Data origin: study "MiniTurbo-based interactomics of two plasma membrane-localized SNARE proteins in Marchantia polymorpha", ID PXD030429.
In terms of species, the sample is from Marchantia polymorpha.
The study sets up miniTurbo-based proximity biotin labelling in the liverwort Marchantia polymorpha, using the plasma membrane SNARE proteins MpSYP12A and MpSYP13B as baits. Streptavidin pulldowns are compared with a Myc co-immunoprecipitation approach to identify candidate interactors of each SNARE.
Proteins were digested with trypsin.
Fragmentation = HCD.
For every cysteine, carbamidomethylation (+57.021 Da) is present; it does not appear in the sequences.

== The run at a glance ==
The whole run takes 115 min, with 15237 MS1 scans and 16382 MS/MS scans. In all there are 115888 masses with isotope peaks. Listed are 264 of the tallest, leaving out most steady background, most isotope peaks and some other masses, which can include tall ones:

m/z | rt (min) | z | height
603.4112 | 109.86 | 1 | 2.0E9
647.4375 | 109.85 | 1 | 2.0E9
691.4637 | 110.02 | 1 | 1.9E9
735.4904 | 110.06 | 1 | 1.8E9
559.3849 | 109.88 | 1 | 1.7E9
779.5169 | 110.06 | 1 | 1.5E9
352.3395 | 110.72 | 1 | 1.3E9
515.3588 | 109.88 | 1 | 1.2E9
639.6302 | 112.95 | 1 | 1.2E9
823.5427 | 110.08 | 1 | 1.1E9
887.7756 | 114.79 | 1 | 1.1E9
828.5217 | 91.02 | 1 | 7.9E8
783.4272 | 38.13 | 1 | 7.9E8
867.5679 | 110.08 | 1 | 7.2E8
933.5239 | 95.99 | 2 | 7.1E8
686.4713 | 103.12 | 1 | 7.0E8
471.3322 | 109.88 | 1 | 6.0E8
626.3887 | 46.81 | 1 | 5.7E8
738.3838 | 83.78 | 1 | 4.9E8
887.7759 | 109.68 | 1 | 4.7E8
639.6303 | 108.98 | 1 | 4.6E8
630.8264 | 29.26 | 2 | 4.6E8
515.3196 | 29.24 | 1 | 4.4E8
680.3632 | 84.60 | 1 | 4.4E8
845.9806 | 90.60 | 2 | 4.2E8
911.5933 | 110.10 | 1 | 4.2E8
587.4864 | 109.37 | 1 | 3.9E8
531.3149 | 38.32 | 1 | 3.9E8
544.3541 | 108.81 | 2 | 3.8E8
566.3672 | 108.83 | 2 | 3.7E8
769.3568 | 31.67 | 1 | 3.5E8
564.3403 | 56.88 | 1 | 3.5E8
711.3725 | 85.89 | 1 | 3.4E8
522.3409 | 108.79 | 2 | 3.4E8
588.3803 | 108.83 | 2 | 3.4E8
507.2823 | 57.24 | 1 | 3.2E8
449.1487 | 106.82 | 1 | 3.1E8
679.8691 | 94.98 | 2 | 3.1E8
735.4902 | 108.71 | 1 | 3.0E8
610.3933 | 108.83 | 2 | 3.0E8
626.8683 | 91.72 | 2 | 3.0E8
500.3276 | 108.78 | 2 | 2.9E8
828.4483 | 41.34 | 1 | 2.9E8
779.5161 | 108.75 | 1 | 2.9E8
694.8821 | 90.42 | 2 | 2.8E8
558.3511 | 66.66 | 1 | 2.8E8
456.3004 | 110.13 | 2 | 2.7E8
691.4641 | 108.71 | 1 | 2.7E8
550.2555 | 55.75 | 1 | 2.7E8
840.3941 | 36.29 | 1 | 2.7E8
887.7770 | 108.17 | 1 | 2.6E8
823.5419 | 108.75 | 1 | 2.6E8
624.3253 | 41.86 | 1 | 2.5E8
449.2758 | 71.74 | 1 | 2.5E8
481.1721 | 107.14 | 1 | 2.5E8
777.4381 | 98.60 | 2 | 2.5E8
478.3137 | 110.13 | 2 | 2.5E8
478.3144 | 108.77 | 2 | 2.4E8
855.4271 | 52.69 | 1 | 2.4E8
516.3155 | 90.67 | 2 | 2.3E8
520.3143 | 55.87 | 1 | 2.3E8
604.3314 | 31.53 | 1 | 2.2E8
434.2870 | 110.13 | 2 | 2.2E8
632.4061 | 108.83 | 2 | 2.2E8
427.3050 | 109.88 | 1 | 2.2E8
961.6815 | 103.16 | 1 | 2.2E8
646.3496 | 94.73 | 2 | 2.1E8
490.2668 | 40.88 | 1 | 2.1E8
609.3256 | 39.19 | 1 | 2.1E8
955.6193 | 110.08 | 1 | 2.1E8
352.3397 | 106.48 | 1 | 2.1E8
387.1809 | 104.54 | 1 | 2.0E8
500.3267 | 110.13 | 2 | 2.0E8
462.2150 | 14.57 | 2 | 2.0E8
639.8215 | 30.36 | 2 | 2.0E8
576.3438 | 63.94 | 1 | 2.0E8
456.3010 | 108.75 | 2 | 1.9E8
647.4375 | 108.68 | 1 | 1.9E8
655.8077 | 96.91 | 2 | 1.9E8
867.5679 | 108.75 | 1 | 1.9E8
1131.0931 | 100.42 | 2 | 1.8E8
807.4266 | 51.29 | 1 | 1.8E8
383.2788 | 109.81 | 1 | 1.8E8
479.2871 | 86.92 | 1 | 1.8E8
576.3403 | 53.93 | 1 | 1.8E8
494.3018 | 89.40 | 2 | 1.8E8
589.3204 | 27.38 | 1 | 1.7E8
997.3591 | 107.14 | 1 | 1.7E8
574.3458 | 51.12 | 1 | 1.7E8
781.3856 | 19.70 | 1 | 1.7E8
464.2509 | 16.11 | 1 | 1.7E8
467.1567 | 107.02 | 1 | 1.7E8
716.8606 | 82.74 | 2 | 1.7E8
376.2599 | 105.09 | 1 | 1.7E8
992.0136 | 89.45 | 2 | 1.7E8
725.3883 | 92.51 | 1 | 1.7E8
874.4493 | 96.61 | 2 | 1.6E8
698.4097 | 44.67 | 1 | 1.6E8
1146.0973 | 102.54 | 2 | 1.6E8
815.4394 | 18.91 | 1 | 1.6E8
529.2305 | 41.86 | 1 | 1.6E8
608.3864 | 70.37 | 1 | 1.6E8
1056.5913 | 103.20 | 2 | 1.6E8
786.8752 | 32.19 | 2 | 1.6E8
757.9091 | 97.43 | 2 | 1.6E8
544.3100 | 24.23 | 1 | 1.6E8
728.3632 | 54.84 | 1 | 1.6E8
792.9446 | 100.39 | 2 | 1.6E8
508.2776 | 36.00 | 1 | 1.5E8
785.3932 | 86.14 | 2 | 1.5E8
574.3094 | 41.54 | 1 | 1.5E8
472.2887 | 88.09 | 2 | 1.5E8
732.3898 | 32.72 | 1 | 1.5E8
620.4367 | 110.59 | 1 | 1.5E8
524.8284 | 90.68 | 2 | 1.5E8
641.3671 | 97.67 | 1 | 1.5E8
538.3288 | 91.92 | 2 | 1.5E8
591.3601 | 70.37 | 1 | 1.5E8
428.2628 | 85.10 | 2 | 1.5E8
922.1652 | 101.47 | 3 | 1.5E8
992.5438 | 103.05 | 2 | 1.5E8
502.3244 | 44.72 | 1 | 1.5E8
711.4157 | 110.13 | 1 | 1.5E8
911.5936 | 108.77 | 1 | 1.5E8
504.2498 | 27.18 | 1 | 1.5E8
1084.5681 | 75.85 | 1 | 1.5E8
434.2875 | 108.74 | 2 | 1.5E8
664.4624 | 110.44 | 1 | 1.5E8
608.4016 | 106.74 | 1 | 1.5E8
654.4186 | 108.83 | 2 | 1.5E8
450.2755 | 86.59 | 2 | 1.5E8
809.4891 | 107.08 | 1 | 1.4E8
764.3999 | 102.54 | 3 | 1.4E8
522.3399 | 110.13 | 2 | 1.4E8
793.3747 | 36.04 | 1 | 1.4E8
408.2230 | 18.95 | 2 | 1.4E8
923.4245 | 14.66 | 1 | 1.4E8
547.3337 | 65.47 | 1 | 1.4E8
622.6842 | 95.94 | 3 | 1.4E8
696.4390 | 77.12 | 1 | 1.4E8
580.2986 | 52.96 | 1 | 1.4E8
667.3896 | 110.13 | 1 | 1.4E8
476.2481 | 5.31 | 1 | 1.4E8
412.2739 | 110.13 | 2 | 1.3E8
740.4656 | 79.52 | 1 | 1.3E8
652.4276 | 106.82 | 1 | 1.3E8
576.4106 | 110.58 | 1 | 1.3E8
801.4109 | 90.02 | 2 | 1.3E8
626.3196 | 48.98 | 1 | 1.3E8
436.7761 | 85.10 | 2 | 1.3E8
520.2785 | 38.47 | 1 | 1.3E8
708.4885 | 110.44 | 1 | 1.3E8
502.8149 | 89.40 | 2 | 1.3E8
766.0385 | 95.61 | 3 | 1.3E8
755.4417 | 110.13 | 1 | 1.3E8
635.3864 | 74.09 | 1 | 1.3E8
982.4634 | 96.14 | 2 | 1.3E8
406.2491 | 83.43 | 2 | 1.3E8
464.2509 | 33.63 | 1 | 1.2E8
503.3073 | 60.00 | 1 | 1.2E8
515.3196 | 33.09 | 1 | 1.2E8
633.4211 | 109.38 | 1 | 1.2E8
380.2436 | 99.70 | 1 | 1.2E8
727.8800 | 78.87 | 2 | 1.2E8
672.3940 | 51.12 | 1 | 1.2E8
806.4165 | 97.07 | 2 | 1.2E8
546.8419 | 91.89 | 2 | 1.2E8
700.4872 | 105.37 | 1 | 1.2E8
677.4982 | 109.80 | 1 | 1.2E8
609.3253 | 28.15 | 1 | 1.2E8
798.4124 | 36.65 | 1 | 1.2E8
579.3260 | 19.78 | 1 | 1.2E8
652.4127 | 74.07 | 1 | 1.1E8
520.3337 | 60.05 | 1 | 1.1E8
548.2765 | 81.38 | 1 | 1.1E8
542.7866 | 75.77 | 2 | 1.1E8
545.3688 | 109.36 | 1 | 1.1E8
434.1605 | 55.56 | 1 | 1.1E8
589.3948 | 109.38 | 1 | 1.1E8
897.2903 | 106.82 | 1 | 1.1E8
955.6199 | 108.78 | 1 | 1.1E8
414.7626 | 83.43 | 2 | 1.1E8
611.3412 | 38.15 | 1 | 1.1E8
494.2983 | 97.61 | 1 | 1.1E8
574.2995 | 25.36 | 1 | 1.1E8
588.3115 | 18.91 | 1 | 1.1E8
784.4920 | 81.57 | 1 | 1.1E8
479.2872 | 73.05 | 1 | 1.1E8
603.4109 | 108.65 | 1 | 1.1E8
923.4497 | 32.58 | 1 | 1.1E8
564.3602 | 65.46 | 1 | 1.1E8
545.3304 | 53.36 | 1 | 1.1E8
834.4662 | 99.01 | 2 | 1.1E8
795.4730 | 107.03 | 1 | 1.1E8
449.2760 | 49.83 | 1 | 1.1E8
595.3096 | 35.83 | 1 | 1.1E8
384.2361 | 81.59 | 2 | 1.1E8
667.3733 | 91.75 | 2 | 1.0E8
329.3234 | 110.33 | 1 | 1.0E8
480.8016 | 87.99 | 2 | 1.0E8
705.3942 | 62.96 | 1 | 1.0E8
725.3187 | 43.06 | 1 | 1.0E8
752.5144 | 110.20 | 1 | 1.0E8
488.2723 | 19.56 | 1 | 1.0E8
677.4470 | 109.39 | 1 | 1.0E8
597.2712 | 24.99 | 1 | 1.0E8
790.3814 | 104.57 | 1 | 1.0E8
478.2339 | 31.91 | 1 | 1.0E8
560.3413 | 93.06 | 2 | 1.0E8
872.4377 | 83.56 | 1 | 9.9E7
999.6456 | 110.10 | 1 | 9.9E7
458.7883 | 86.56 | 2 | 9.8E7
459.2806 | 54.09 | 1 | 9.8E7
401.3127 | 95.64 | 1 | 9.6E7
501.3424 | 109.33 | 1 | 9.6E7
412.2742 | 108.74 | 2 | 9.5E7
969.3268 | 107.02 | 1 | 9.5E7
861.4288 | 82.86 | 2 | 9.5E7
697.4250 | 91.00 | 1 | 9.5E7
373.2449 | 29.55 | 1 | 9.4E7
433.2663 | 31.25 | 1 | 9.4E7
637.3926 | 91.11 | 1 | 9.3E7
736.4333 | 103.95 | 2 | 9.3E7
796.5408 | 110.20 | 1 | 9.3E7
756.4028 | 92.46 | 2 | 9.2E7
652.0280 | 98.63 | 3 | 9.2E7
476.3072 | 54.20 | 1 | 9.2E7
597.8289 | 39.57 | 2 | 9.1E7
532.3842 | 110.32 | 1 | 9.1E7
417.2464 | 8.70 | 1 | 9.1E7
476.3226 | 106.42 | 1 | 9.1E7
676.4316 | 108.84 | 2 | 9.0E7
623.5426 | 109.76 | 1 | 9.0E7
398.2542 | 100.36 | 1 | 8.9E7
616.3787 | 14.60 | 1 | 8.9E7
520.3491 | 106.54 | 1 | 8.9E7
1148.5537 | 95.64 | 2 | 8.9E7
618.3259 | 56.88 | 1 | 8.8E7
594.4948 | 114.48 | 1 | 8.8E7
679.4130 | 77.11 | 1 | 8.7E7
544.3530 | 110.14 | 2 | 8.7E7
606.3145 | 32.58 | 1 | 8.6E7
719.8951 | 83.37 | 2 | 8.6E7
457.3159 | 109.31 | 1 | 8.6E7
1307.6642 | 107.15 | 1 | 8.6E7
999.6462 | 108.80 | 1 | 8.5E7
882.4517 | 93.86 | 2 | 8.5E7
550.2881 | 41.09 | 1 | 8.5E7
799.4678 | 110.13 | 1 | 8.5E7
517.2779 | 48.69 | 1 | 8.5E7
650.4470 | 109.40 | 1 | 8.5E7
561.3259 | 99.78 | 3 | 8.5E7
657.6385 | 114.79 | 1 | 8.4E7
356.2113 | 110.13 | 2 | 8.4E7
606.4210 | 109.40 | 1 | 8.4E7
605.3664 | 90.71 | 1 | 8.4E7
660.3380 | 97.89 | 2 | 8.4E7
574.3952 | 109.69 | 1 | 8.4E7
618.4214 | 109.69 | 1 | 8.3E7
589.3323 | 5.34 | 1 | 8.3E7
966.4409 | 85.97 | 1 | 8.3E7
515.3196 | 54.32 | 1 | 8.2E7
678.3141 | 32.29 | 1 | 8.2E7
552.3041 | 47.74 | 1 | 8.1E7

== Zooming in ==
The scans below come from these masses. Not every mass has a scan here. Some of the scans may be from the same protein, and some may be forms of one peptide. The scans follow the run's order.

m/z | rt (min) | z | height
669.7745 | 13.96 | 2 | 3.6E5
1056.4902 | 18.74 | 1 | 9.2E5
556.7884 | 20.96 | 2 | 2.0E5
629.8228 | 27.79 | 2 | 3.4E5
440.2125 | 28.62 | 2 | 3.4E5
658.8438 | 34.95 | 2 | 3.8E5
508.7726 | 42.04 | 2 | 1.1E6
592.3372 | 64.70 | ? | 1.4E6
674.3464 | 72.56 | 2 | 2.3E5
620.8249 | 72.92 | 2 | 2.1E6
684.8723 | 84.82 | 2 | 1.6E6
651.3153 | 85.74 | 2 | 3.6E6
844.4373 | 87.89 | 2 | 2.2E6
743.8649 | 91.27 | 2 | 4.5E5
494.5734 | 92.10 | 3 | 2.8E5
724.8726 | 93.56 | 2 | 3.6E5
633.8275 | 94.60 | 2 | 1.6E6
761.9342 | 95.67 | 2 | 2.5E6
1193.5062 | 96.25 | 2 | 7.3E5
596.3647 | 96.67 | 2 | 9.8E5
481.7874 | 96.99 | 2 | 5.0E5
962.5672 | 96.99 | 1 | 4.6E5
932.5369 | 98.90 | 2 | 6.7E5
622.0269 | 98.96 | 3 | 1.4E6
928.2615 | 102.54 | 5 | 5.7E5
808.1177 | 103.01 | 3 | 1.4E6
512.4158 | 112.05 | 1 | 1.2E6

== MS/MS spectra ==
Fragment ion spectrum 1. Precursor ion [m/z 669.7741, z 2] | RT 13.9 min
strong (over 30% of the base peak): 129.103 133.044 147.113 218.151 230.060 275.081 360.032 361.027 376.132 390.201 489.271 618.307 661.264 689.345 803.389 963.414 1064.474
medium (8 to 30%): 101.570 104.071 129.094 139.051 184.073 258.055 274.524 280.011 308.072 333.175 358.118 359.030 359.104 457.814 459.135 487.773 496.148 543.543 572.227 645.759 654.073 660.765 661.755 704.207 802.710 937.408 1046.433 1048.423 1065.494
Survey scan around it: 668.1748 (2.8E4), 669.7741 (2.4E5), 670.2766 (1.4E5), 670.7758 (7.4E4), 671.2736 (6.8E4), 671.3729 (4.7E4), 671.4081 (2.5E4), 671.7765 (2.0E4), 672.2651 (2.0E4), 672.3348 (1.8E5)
Best candidate: CNTCNAEVGDAK
Confidence: 99%
Competing matches: none in contention
Source protein: U1-type domain-containing protein (AXG93_2035s1540, A0A176VPC7)
Assigned peaks: 129.103 y1-H2O, 133.044 a1, 147.113 y1, 218.151 y2, 258.055 b2-NH3, 275.081 b2, 333.175 y3, 358.118 b3-H2O, 359.104 b3-NH3, 376.132 b3, 390.201 y4, 489.271 y5, 618.307 y6, 660.765 prec-H2O++, 661.264 prec-NH3++, 689.345 y7, 704.207 b6-NH3, 803.389 y8, 963.414 y9, 1064.474 y10

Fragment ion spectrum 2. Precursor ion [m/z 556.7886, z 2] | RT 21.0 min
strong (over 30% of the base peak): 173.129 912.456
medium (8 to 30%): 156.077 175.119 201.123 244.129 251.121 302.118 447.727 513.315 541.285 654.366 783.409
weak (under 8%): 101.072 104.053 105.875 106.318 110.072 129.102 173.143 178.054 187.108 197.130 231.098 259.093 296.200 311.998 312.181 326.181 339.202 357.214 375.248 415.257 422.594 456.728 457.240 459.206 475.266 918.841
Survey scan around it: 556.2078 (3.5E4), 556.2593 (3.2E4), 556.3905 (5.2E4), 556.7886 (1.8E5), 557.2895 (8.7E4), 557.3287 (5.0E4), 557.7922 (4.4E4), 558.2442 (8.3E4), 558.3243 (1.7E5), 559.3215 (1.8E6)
Best candidate: TVEEITQHR
Confidence: 99%
Competing matches: none in contention
Source protein: NADH dehydrogenase [ubiquinone] 1 alpha subcomplex subunit 5 (AXG93_2024s1100, A0A176VJ67)
Assigned peaks: 101.072 Q immonium, 110.072 H immonium, 173.129 a2, 175.119 y1, 201.123 b2, 231.098 EE-CO internal, 259.093 EE internal, 312.181 y2, 447.727 y7-H2O++, 456.728 y7++, 459.206 b4, 541.285 y4, 654.366 y5, 783.409 y6, 912.456 y7

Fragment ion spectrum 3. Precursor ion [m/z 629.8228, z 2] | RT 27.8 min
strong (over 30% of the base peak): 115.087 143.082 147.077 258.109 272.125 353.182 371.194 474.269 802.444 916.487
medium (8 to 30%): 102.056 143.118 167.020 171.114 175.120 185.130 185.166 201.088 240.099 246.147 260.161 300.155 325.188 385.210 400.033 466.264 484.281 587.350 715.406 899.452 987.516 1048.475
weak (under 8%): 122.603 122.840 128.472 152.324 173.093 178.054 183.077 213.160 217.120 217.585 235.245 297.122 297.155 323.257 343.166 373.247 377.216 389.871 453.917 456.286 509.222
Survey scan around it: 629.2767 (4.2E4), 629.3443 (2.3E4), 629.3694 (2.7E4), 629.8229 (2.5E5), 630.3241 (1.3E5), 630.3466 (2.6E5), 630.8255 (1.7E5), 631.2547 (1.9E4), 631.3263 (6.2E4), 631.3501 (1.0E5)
Best candidate: AAEANSQLPTTR
Confidence: 99%
Competing matches: none in contention
Source protein: Peroxidase (AXG93_1054s1620, A0A176WPC6)
Assigned peaks: 102.056 E immonium, 115.087 a2, 143.082 b2, 173.093 AE-CO internal, 175.120 y1, 183.077 AE-H2O internal, 201.088 AE internal, 272.125 b3, 300.155 PTT internal, 343.166 b4, 377.216 y3, 474.269 y4, 587.350 y5, 715.406 y6, 802.444 y7, 899.452 y8-NH3, 916.487 y8, 987.516 y9

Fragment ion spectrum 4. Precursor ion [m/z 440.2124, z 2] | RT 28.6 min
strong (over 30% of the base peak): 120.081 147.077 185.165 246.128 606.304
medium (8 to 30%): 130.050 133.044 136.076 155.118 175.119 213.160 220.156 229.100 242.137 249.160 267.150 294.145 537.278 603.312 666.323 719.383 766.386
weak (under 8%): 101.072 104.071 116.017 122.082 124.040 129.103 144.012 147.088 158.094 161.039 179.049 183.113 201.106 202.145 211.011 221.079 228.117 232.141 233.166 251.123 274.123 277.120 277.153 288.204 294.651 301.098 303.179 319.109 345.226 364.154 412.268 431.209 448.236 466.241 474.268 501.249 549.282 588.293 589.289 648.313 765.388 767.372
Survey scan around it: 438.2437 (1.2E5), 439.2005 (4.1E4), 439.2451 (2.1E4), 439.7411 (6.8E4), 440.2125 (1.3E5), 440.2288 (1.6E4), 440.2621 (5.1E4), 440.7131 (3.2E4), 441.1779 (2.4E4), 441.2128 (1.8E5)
Best candidate: CLGTCIR
Confidence: 99%
Competing matches: none in contention
Source protein: Uncharacterized protein (AXG93_3233s1040, A0A176WDM8)
Assigned peaks: 133.044 a1, 158.094 y1-NH3, 175.119 y1, 246.128 a2, 274.123 b2, 288.204 y2, 294.651 y5-H2O++, 301.098 GTC-H2O internal, 319.109 GTC internal, 431.209 prec-H2O++, 448.236 y3, 549.282 y4, 588.293 y5-H2O, 606.304 y5, 719.383 y6

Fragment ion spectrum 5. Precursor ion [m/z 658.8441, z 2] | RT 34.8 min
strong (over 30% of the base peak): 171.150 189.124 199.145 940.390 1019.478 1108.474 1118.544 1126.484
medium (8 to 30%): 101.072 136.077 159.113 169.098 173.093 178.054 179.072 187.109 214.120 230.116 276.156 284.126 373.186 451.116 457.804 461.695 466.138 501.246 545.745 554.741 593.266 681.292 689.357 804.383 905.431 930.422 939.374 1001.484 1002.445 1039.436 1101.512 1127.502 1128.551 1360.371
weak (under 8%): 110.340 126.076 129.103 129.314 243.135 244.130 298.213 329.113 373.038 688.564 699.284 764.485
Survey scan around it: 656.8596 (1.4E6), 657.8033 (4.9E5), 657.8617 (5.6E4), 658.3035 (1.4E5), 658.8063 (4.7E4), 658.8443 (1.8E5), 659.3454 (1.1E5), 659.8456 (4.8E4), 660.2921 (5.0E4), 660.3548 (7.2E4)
Best candidate: VVVNTDDRTQVA
Confidence: 99%
Competing matches: none in contention
Source protein: Sedoheptulose-1,7-bisphosphatase, chloroplastic (AXG93_868s1570, A0A176VK27)
Assigned peaks: 101.072 Q immonium, 171.150 a2, 189.124 y2, 199.145 b2, 214.120 VN internal, 230.116 TQ internal, 298.213 b3, 373.186 DRT internal, 501.246 DRTQ internal, 689.357 y6, 804.383 y7, 905.431 y8, 1002.445 y9-NH3, 1019.478 y9, 1101.512 y10-NH3, 1118.544 y10, 1128.551 b10

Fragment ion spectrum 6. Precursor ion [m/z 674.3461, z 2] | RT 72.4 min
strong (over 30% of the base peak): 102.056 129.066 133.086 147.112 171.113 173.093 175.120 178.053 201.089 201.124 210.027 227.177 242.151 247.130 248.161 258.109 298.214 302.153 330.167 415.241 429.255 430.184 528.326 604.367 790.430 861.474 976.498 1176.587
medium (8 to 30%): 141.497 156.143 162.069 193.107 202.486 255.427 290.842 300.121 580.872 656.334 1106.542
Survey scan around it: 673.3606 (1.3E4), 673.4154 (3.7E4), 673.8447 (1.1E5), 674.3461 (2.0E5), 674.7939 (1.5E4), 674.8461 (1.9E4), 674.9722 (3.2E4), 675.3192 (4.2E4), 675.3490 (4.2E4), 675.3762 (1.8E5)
Best candidate: IGAEDAGEASVVTK picked at isotope +1
Confidence: 99%
Competing matches: none in contention
Source protein: U1-type domain-containing protein (AXG93_2035s1540, A0A176VPC7)
Assigned peaks: 102.056 E immonium, 147.112 y1, 171.113 b2, 242.151 b3, 248.161 y2, 258.109 GAE internal, 604.367 y6, 790.430 y8, 861.474 y9, 976.498 y10, 1176.587 y12

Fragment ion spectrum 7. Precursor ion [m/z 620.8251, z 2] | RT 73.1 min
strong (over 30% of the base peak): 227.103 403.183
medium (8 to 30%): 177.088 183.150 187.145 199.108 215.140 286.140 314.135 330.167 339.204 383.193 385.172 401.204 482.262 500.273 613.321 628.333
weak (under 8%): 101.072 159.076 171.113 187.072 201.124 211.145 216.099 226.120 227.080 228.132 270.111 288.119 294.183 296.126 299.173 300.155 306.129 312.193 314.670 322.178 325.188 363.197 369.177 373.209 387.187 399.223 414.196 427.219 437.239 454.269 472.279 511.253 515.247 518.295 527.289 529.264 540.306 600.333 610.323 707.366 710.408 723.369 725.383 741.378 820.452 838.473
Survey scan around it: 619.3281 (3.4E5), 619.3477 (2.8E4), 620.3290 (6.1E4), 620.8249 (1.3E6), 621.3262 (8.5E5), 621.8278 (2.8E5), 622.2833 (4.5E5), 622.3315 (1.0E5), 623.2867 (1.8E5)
Best candidate: TLDAVQPIPESA
Confidence: 99%
Competing matches: none in contention
Source protein: NADH dehydrogenase [ubiquinone] 1 alpha subcomplex subunit 5 (AXG93_2024s1100, A0A176VJ67)
Assigned peaks: 101.072 Q immonium, 159.076 y2-H2O, 171.113 AV internal, 177.088 y2, 183.150 PI-CO internal, 187.072 DA internal, 187.145 a2, 199.108 PE-CO internal, 211.145 PI internal, 215.140 b2, 226.120 QP internal, 227.103 PE internal, 286.140 DAV internal, 288.119 y3-H2O, 296.126 PES-H2O internal, 299.173 AVQ internal, 300.155 LDA internal, 306.129 y3, 314.135 PES internal, 325.188 VQP internal, 330.167 b3, 339.204 QPI internal, 373.209 a4, 383.193 b4-H2O, 385.172 y4-H2O, 399.223 LDAV internal, 401.204 b4, 403.183 y4, 427.219 IPES internal, 437.239 PIPE internal, 472.279 a5, 482.262 b5-H2O, 500.273 b5, 600.333 a6, 610.323 b6-H2O, 613.321 y6, 628.333 b6, 723.369 y7-H2O, 725.383 b7, 741.378 y7, 820.452 b8-H2O, 838.473 b8

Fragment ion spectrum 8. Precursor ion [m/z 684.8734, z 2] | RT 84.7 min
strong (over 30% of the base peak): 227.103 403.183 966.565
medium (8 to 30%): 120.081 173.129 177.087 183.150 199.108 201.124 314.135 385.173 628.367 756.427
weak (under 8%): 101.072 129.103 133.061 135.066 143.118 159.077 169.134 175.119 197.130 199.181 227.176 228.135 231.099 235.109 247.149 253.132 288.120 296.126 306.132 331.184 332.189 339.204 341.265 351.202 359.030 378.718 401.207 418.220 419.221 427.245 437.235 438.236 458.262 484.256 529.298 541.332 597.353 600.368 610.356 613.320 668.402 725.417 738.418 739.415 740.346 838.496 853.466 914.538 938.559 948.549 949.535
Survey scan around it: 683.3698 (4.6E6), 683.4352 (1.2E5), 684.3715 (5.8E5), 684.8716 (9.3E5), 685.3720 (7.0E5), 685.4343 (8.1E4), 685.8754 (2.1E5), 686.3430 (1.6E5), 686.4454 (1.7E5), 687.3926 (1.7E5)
Compared with scan 7, the neutral mass is about 128.10 Da heavier. Recurring here: that scan's y2, y3, y4 and y6. Moved by the same mass: scan 7's b3 to 458.262 (b4 here), b4 to 529.298 (b5 here), b5 to 628.367 (b6 here), b6 to 756.427 (b7 here), b8 to 966.565 (b9 here).
Best candidate: KTLDAVQPIPESA
Confidence: 99%
Competing matches: none in contention
Source protein: NADH dehydrogenase [ubiquinone] 1 alpha subcomplex subunit 5 (AXG93_2024s1100, A0A176VJ67)
Assigned peaks: 101.072 Q immonium, 159.077 y2-H2O, 177.087 y2, 199.108 PE-CO internal, 227.103 PE internal, 228.135 VQ internal, 288.120 y3-H2O, 296.126 PES-H2O internal, 306.132 y3, 314.135 PES internal, 339.204 QPI internal, 378.718 b7++, 385.173 y4-H2O, 403.183 y4, 427.245 b8++, 458.262 b4, 529.298 b5, 600.368 a6, 610.356 b6-H2O, 613.320 y6, 628.367 b6, 738.418 b7-H2O, 756.427 b7, 948.549 b9-H2O, 949.535 b9-NH3, 966.565 b9

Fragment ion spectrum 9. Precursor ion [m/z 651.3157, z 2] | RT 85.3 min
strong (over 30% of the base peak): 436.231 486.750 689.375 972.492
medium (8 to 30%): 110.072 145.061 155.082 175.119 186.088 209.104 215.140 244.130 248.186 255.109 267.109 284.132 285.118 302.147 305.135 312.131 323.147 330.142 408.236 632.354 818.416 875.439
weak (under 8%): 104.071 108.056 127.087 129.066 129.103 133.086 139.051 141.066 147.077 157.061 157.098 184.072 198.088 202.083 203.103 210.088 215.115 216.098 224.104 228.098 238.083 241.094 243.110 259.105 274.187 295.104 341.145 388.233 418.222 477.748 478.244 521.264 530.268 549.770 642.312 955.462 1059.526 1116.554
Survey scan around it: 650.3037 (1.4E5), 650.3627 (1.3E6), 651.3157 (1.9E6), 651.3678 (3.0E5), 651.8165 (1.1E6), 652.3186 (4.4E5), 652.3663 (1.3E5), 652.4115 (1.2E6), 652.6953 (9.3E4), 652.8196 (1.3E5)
Best candidate: GGAGSPGEGPFNVR
Confidence: 99%
Competing matches: none in contention
Source protein: Uncharacterized protein (AXG93_3233s1040, A0A176WDM8)
Assigned peaks: 127.087 PG-CO internal, 129.066 GA internal, 145.061 GS internal, 155.082 PG internal, 175.119 y1, 186.088 b3, 198.088 AGS-H2O internal, 215.115 a4, 216.098 AGS internal, 243.110 b4, 274.187 y2, 302.147 a5, 312.131 b5-H2O, 330.142 b5, 341.145 PGEG internal, 388.233 y3, 477.748 y9-H2O++, 486.750 y9++, 521.264 y10-H2O++, 530.268 y10++, 549.770 y11-H2O++, 632.354 y5, 642.312 prec-H2O++, 689.375 y6, 818.416 y7, 875.439 y8, 955.462 y9-NH3, 972.492 y9, 1059.526 y10, 1116.554 y11

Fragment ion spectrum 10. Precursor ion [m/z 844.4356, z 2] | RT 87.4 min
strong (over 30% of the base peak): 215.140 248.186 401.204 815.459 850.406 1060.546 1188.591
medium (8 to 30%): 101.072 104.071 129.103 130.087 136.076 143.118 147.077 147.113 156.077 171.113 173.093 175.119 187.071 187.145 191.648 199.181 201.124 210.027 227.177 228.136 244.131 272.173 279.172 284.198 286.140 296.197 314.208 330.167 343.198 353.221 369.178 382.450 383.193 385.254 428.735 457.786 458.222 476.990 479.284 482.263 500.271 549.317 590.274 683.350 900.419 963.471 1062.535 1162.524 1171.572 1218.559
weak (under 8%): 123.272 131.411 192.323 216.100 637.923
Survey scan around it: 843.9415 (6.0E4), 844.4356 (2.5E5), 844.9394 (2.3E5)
Against scan 7, the neutral mass is about 447.22 Da heavier. Recurring here: scan 7's b2, b3, b4 and b5. Shifted by that mass: that scan's y4 to 850.406 (y7 here), y6 to 1060.546 (y9 here), y7 to 1188.591 (y10 here).
Best candidate: TLDAVQPIPESAQYR
Confidence: 99%
Competing matches: none in contention
Source protein: NADH dehydrogenase [ubiquinone] 1 alpha subcomplex subunit 5 (AXG93_2024s1100, A0A176VJ67)
Assigned peaks: 101.072 Q immonium, 136.076 Y immonium, 175.119 y1, 187.145 a2, 215.140 b2, 286.140 DAV internal, 330.167 b3, 383.193 b4-H2O, 401.204 b4, 482.263 b5-H2O, 500.271 b5, 850.406 y7, 1060.546 y9, 1171.572 y10-NH3, 1188.591 y10

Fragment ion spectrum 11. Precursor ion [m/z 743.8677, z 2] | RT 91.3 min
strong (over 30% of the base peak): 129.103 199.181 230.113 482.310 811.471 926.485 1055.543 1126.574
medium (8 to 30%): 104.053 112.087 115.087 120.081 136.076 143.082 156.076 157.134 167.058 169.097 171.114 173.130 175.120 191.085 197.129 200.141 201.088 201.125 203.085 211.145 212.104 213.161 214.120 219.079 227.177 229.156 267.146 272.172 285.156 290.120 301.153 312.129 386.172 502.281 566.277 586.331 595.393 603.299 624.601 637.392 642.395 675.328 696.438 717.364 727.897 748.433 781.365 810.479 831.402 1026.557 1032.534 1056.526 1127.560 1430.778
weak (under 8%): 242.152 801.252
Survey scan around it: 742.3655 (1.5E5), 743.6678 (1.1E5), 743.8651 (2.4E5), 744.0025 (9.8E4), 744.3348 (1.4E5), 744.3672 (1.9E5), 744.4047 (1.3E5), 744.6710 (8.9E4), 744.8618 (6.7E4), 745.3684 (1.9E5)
Best candidate: AASMAEDDTIPLPR
Confidence: 99%
Competing matches: none in contention
Source protein: Uncharacterized protein (AXG93_793s1010, A0A176W265)
Assigned peaks: 104.053 M immonium, 112.087 R-NH3 immonium, 115.087 a2, 143.082 b2, 175.120 y1, 191.085 SM-CO internal, 201.088 AE internal, 203.085 MA internal, 211.145 IP internal, 212.104 b3-H2O, 219.079 SM internal, 230.113 b3, 272.172 y2, 290.120 ASM internal, 482.310 y4, 595.393 y5, 696.438 y6, 811.471 y7, 926.485 y8, 1055.543 y9, 1126.574 y10

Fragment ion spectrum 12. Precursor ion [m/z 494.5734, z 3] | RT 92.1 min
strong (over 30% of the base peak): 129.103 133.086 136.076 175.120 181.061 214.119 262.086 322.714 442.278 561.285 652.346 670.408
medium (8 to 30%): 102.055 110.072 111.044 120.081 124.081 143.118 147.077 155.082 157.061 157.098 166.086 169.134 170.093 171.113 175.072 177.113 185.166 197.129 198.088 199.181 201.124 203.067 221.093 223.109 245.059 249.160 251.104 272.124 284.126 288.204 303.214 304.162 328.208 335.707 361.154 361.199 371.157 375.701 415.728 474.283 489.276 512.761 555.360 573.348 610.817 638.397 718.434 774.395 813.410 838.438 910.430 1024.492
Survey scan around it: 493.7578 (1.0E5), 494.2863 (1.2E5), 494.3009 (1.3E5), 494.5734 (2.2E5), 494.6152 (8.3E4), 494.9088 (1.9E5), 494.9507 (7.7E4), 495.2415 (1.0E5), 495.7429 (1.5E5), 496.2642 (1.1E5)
Best candidate: NM(+15.99)VPGESVYGEKR
Confidence: 99%
Competing matches: none in contention
Source protein: rRNA 2'-O-methyltransferase fibrillarin (AXG93_3256s1430, A0A176VMA2)
Assigned peaks: 102.055 E immonium, 136.076 Y immonium, 175.120 y1, 198.088 b2-CH4SO, 245.059 b2-NH3, 262.086 b2, 284.126 PGE internal, 303.214 y2, 361.154 b3, 371.157 PGES internal, 489.276 y4, 512.761 y9++, 561.285 y10++, 610.817 y11++, 652.346 y5, 838.438 y7, 1024.492 y9

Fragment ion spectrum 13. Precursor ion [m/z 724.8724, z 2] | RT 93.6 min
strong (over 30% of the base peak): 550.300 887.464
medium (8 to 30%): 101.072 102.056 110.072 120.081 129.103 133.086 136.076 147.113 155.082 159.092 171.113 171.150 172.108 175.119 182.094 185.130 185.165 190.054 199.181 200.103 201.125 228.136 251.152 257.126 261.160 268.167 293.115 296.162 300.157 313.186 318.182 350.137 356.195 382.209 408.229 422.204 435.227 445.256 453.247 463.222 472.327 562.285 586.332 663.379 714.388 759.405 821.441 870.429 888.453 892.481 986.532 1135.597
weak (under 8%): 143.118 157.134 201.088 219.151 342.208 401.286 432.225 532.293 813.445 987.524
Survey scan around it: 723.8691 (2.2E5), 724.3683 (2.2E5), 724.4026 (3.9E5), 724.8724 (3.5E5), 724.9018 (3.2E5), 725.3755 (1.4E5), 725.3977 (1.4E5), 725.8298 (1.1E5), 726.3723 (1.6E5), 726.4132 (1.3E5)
Best candidate: LGEYVQEELNVR
Confidence: 99%
Competing matches: none in contention
Source protein: isoleucine--tRNA ligase (AXG93_1660s1380, A0A176VR60)
Assigned peaks: 101.072 Q immonium, 102.056 E immonium, 136.076 Y immonium, 143.118 a2, 171.113 b2, 175.119 y1, 300.157 b3, 350.137 GEY internal, 435.227 y7-H2O++, 463.222 b4, 562.285 b5, 759.405 y6, 870.429 y7-NH3, 887.464 y7, 986.532 y8

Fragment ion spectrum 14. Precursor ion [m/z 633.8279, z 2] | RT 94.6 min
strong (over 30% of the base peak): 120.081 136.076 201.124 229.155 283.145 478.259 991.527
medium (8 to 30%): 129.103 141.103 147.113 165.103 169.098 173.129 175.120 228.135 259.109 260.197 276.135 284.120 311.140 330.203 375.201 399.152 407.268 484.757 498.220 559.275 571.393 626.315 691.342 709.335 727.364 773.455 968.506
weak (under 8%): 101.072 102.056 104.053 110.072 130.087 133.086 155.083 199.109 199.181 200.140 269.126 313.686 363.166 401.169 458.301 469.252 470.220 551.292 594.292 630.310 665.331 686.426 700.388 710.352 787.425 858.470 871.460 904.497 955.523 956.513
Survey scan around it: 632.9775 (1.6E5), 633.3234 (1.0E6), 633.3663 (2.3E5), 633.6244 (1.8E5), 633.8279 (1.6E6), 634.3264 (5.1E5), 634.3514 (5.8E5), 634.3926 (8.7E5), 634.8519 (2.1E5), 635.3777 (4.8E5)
Best candidate: FQSMSDAIIVR
Confidence: 99%
Competing matches: none in contention
Source protein: Uncharacterized protein (Mp_3g17240, A0AAF6B1R3)
Assigned peaks: 101.072 Q immonium, 104.053 M immonium, 120.081 F immonium, 175.120 y1, 259.109 b2-NH3, 276.135 b2, 363.166 b3, 551.292 y10-H2O++, 571.393 y5, 686.426 y6, 773.455 y7, 904.497 y8, 991.527 y9

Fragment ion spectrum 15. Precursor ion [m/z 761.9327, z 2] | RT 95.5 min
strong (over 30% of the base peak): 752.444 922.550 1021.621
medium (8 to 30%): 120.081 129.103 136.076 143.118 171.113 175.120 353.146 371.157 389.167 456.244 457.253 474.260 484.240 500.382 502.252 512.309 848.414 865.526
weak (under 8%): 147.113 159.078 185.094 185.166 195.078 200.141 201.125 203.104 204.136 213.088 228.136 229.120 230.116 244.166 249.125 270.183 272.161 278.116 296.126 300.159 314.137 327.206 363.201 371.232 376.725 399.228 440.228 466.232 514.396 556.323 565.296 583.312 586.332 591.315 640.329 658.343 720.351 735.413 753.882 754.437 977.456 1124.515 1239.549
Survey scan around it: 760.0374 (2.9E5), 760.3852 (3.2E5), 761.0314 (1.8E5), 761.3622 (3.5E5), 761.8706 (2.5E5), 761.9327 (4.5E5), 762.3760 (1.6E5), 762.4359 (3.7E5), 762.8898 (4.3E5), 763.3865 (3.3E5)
Best candidate: ETTGIVGLPVVPNAR
Confidence: 99%
Competing matches: none in contention
Source protein: NADH dehydrogenase [ubiquinone] 1 alpha subcomplex subunit 5 (AXG93_2024s1100, A0A176VJ67)
Assigned peaks: 143.118 GI-CO internal, 159.078 TG internal, 171.113 GI internal, 175.120 y1, 203.104 a2, 213.088 b2-H2O, 270.183 GIV internal, 272.161 TGI internal, 314.137 b3-H2O, 327.206 GIVG internal, 371.157 b4-H2O, 371.232 TGIV internal, 376.725 y7++, 389.167 b4, 440.228 y4-NH3, 457.253 y4, 474.260 a5, 484.240 b5-H2O, 502.252 b5, 556.323 y5, 583.312 b6-H2O, 640.329 b7-H2O, 658.343 b7, 735.413 y7-NH3, 752.444 y7, 865.526 y8, 922.550 y9, 1021.621 y10

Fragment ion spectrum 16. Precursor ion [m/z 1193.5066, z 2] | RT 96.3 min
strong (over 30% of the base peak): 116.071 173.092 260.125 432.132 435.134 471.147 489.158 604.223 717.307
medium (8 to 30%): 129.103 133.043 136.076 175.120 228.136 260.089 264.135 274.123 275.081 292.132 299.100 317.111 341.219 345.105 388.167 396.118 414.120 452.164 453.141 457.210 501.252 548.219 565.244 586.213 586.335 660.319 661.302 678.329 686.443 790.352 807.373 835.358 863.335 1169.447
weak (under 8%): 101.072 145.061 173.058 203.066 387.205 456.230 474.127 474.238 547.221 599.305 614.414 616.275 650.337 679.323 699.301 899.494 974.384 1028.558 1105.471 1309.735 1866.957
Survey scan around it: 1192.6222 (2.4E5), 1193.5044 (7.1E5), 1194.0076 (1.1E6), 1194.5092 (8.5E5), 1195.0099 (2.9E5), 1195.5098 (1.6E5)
Best candidate: QYCLIECSDICNLIGDGDSGP
Confidence: 99%
Competing matches: none in contention
Source protein: Uncharacterized protein (AXG93_3233s1040, A0A176WDM8)
Assigned peaks: 101.072 a1, 116.071 y1, 133.043 C(cam) immonium, 136.076 Y immonium, 145.061 SG internal, 173.058 GD internal, 173.092 y2, 203.066 SD internal, 228.136 NL internal, 260.089 GDS internal, 260.125 y3, 264.135 a2, 274.123 b2-H2O, 275.081 CN internal, 292.132 b2, 317.111 GDSG internal, 341.219 NLI internal, 345.105 GDGD internal, 387.205 CLI internal, 388.167 ICN internal, 435.134 b3-NH3, 452.164 b3, 501.252 ICNL internal, 548.219 b4-NH3, 565.244 b4, 586.213 y7-H2O, 604.223 y7, 650.337 a5, 660.319 b5-H2O, 661.302 b5-NH3, 678.329 b5, 699.301 y8-H2O, 717.307 y8, 790.352 b6-NH3, 807.373 b6

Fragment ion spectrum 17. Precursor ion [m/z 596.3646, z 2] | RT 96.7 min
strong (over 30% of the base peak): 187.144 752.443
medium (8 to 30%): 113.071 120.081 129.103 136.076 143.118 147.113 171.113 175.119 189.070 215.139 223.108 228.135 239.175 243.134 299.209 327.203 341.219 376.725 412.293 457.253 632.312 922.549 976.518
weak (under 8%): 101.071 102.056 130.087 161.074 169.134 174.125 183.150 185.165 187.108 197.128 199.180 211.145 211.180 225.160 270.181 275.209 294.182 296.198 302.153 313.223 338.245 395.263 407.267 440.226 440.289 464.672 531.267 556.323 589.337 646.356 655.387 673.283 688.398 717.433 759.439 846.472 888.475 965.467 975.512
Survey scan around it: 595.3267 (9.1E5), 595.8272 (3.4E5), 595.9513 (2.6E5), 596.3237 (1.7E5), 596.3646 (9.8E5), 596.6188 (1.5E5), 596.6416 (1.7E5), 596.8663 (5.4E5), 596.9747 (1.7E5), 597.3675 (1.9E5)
Against scan 15, this peptide measures about 331.14 Da lighter. Shared peaks include that scan's y1, y4, y5, y7, y7++ and y9. Shifted by that mass: that scan's b5 to 171.113 (b2 here), b7 to 327.203 (b4 here).
Best candidate: GIVGLPVVPNAR
Confidence: 99%
Competing matches: none in contention
Source protein: NADH dehydrogenase [ubiquinone] 1 alpha subcomplex subunit 5 (AXG93_2024s1100, A0A176VJ67)
Assigned peaks: 143.118 a2, 171.113 b2, 175.119 y1, 270.181 b3, 296.198 PVV internal, 299.209 a4, 327.203 b4, 376.725 y7++, 412.293 a5, 440.226 y4-NH3, 440.289 b5, 457.253 y4, 556.323 y5, 655.387 y6, 752.443 y7, 922.549 y9

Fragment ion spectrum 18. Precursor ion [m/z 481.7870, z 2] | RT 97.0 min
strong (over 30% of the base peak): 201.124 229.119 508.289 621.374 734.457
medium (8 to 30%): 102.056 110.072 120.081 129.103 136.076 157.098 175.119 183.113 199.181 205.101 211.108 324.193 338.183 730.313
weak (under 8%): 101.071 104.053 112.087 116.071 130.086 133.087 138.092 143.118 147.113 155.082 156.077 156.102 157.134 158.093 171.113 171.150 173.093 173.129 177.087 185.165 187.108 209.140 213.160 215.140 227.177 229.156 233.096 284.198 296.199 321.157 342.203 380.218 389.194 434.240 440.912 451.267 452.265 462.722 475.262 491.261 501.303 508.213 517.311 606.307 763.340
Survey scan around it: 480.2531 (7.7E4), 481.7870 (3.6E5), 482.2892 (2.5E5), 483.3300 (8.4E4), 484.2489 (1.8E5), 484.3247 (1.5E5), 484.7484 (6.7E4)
Best candidate: EVLIGLYR
Confidence: 99%
Competing matches: none in contention
Source protein: NADH dehydrogenase [ubiquinone] 1 alpha subcomplex subunit 5 (AXG93_2024s1100, A0A176VJ67)
Assigned peaks: 102.056 a1, 112.087 R-NH3 immonium, 136.076 Y immonium, 143.118 IG-CO internal, 158.093 y1-NH3, 171.113 IG internal, 175.119 y1, 185.165 VL-CO internal, 199.181 LI-CO internal, 201.124 a2, 211.108 b2-H2O, 213.160 VL internal, 227.177 LI internal, 229.119 b2, 284.198 LIG internal, 321.157 y2-NH3, 324.193 b3-H2O, 338.183 y2, 342.203 b3, 434.240 y3-NH3, 451.267 y3, 491.261 y4-NH3, 508.289 y4, 621.374 y5, 734.457 y6

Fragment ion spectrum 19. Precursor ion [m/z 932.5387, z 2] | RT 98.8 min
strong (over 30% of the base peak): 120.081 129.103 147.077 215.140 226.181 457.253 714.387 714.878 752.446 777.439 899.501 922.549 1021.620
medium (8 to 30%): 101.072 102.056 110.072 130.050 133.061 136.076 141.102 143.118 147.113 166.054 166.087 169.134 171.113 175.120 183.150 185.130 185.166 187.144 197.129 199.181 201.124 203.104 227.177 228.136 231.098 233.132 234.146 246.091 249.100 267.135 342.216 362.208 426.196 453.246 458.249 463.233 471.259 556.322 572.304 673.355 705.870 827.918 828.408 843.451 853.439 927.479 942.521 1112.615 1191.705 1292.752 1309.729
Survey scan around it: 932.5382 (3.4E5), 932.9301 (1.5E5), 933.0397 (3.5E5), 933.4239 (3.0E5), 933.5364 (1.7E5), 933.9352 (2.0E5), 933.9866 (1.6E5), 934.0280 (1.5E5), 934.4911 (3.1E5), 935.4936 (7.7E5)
Against scan 15, this peptide measures about 341.21 Da heavier. Recurring here: that scan's y1, y4, y5, y7, y9 and y10. Moved by the same mass: that scan's b5 to 843.451 (b9 here).
Best candidate: GGVKETTGIVGLPVVPNAR
Confidence: 99%
Competing matches: none in contention
Source protein: NADH dehydrogenase [ubiquinone] 1 alpha subcomplex subunit 5 (AXG93_2024s1100, A0A176VJ67)
Assigned peaks: 102.056 E immonium, 175.120 y1, 342.216 b4, 453.246 b5-H2O, 457.253 y4, 471.259 b5, 556.322 y5, 572.304 b6, 673.355 b7, 752.446 y7, 843.451 b9, 922.549 y9, 942.521 b10, 1021.620 y10, 1191.705 y12, 1292.752 y13

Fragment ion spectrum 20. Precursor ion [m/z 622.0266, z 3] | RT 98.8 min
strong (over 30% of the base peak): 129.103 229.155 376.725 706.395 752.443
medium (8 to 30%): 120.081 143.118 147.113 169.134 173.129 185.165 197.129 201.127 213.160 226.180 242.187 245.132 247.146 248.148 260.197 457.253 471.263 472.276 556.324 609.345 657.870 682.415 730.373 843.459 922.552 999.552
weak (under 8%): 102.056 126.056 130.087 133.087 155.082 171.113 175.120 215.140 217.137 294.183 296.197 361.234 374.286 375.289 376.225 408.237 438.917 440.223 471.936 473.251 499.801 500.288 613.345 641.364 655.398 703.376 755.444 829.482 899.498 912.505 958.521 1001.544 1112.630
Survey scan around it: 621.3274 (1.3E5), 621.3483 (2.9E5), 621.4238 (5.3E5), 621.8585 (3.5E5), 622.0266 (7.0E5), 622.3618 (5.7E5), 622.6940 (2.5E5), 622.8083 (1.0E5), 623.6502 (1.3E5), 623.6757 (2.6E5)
Same neutral mass as scan 19, in a different charge state and at about the same time. Shared peaks include that scan's b5, b9, y1, y4, y5, y7 and y9.
Best candidate: GGVKETTGIVGLPVVPNAR
Confidence: 99%
Competing matches: none in contention
Source protein: NADH dehydrogenase [ubiquinone] 1 alpha subcomplex subunit 5 (AXG93_2024s1100, A0A176VJ67)
Assigned peaks: 102.056 E immonium, 175.120 y1, 296.197 PVV internal, 376.725 y7++, 440.223 y4-NH3, 457.253 y4, 471.263 b5, 556.324 y5, 655.398 y6, 730.373 b8, 752.443 y7, 843.459 b9, 922.552 y9, 999.552 b11, 1112.630 b12

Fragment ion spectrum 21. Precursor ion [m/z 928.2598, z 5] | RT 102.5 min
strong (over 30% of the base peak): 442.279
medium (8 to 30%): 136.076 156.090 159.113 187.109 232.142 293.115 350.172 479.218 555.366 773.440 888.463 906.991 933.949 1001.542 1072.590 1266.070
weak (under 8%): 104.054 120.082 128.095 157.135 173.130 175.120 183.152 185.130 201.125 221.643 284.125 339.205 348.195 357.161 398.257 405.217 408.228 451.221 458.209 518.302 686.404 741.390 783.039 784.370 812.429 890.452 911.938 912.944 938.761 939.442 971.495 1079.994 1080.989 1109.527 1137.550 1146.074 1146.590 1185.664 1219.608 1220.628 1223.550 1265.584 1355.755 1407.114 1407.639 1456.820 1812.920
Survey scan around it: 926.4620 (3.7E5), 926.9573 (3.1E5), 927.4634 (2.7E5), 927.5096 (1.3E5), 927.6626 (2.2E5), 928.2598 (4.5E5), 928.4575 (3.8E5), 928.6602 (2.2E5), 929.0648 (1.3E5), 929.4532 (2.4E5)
Best candidate: unassigned

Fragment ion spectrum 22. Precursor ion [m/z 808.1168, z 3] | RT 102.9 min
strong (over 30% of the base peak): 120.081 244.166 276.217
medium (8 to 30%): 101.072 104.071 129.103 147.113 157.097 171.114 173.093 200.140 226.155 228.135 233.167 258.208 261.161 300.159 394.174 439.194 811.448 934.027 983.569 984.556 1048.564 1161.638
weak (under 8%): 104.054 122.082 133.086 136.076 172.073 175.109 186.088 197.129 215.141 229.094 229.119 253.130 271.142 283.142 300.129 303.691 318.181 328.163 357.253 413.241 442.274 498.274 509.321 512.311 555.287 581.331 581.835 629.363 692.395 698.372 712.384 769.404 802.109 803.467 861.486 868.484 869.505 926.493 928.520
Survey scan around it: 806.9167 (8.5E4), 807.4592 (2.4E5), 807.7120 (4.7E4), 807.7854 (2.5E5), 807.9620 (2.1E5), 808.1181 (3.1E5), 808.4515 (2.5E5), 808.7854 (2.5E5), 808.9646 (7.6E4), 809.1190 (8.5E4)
Best candidate: VGNGQVEQLIQQAKDELTLIPK picked at isotope +1
Confidence: 99%
Competing matches: none in contention
Source protein: NADH dehydrogenase [ubiquinone] 1 alpha subcomplex subunit 5 (AXG93_2024s1100, A0A176VJ67)
Assigned peaks: 101.072 Q immonium, 129.103 a2, 147.113 y1, 157.097 b2, 226.155 y2-H2O, 229.094 GNG internal, 244.166 y2, 253.130 b3-H2O, 271.142 b3, 300.129 NGQ internal, 328.163 b4, 357.253 y3, 439.194 b5-NH3, 555.287 b6, 692.395 y12++, 802.109 prec-NH3+++, 869.505 y15++, 928.520 y8, 934.027 y16++, 983.569 y17++, 1161.638 y21++

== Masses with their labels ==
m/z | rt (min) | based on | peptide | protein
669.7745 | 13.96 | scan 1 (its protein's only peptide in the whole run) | CNTCNAEVGDAK | U1-type domain-containing protein (A0A176VPC7) (rests on one peptide)
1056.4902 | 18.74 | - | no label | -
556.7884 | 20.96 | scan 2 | TVEEITQHR | NADH dehydrogenase [ubiquinone] 1 alpha subcomplex subunit 5 (A0A176VJ67)
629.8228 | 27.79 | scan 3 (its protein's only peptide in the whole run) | AAEANSQLPTTR | Peroxidase (A0A176WPC6) (rests on one peptide)
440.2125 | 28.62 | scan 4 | CLGTCIR | Uncharacterized protein (A0A176WDM8)
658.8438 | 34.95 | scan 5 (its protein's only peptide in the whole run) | VVVNTDDRTQVA | Sedoheptulose-1,7-bisphosphatase, chloroplastic (A0A176VK27) (rests on one peptide)
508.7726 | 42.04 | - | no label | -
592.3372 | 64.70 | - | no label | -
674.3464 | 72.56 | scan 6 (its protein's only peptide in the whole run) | IGAEDAGEASVVTK picked at isotope +1 | U1-type domain-containing protein (A0A176VPC7) (rests on one peptide)
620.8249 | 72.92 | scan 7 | TLDAVQPIPESA | NADH dehydrogenase [ubiquinone] 1 alpha subcomplex subunit 5 (A0A176VJ67)
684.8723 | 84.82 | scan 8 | KTLDAVQPIPESA | NADH dehydrogenase [ubiquinone] 1 alpha subcomplex subunit 5 (A0A176VJ67)
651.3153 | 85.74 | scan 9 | GGAGSPGEGPFNVR | Uncharacterized protein (A0A176WDM8)
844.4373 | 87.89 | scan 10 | TLDAVQPIPESAQYR | NADH dehydrogenase [ubiquinone] 1 alpha subcomplex subunit 5 (A0A176VJ67)
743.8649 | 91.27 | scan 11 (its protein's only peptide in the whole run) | AASMAEDDTIPLPR | Uncharacterized protein (A0A176W265) (rests on one peptide)
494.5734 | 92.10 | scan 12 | NM(+15.99)VPGESVYGEKR | rRNA 2'-O-methyltransferase fibrillarin (A0A176VMA2)
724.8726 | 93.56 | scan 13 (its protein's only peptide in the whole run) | LGEYVQEELNVR | isoleucine--tRNA ligase (A0A176VR60) (rests on one peptide)
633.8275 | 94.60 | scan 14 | FQSMSDAIIVR | Uncharacterized protein (A0AAF6B1R3)
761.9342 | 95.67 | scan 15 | ETTGIVGLPVVPNAR | NADH dehydrogenase [ubiquinone] 1 alpha subcomplex subunit 5 (A0A176VJ67)
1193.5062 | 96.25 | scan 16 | QYCLIECSDICNLIGDGDSGP | Uncharacterized protein (A0A176WDM8)
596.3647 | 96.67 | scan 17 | GIVGLPVVPNAR | NADH dehydrogenase [ubiquinone] 1 alpha subcomplex subunit 5 (A0A176VJ67)
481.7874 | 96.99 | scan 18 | EVLIGLYR | NADH dehydrogenase [ubiquinone] 1 alpha subcomplex subunit 5 (A0A176VJ67)
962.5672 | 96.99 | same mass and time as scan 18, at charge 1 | EVLIGLYR | NADH dehydrogenase [ubiquinone] 1 alpha subcomplex subunit 5 (A0A176VJ67)
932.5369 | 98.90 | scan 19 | GGVKETTGIVGLPVVPNAR | NADH dehydrogenase [ubiquinone] 1 alpha subcomplex subunit 5 (A0A176VJ67)
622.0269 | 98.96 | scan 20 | GGVKETTGIVGLPVVPNAR | NADH dehydrogenase [ubiquinone] 1 alpha subcomplex subunit 5 (A0A176VJ67)
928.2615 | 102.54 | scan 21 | no label | -
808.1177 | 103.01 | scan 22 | VGNGQVEQLIQQAKDELTLIPK picked at isotope +1 | NADH dehydrogenase [ubiquinone] 1 alpha subcomplex subunit 5 (A0A176VJ67)
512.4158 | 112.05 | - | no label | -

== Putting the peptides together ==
- Scans 1 and 6: 2 peptides of U1-type domain-containing protein (AXG93_2035s1540, A0A176VPC7). These scans cover residues 266-279 and 324-335 of its 383 residues.
- Scans 2, 7, 8, 10, 15, 17, 18, 19, 20 and 22: 9 peptides of NADH dehydrogenase [ubiquinone] 1 alpha subcomplex subunit 5 (AXG93_2024s1100, A0A176VJ67). These scans cover residues 12-54, 56-64 and 81-102 of its 134 residues.
- Scans 4, 9 and 16: 3 peptides of Uncharacterized protein (AXG93_3233s1040, A0A176WDM8). These scans cover residues 155-175 and 189-209 of its 209 residues.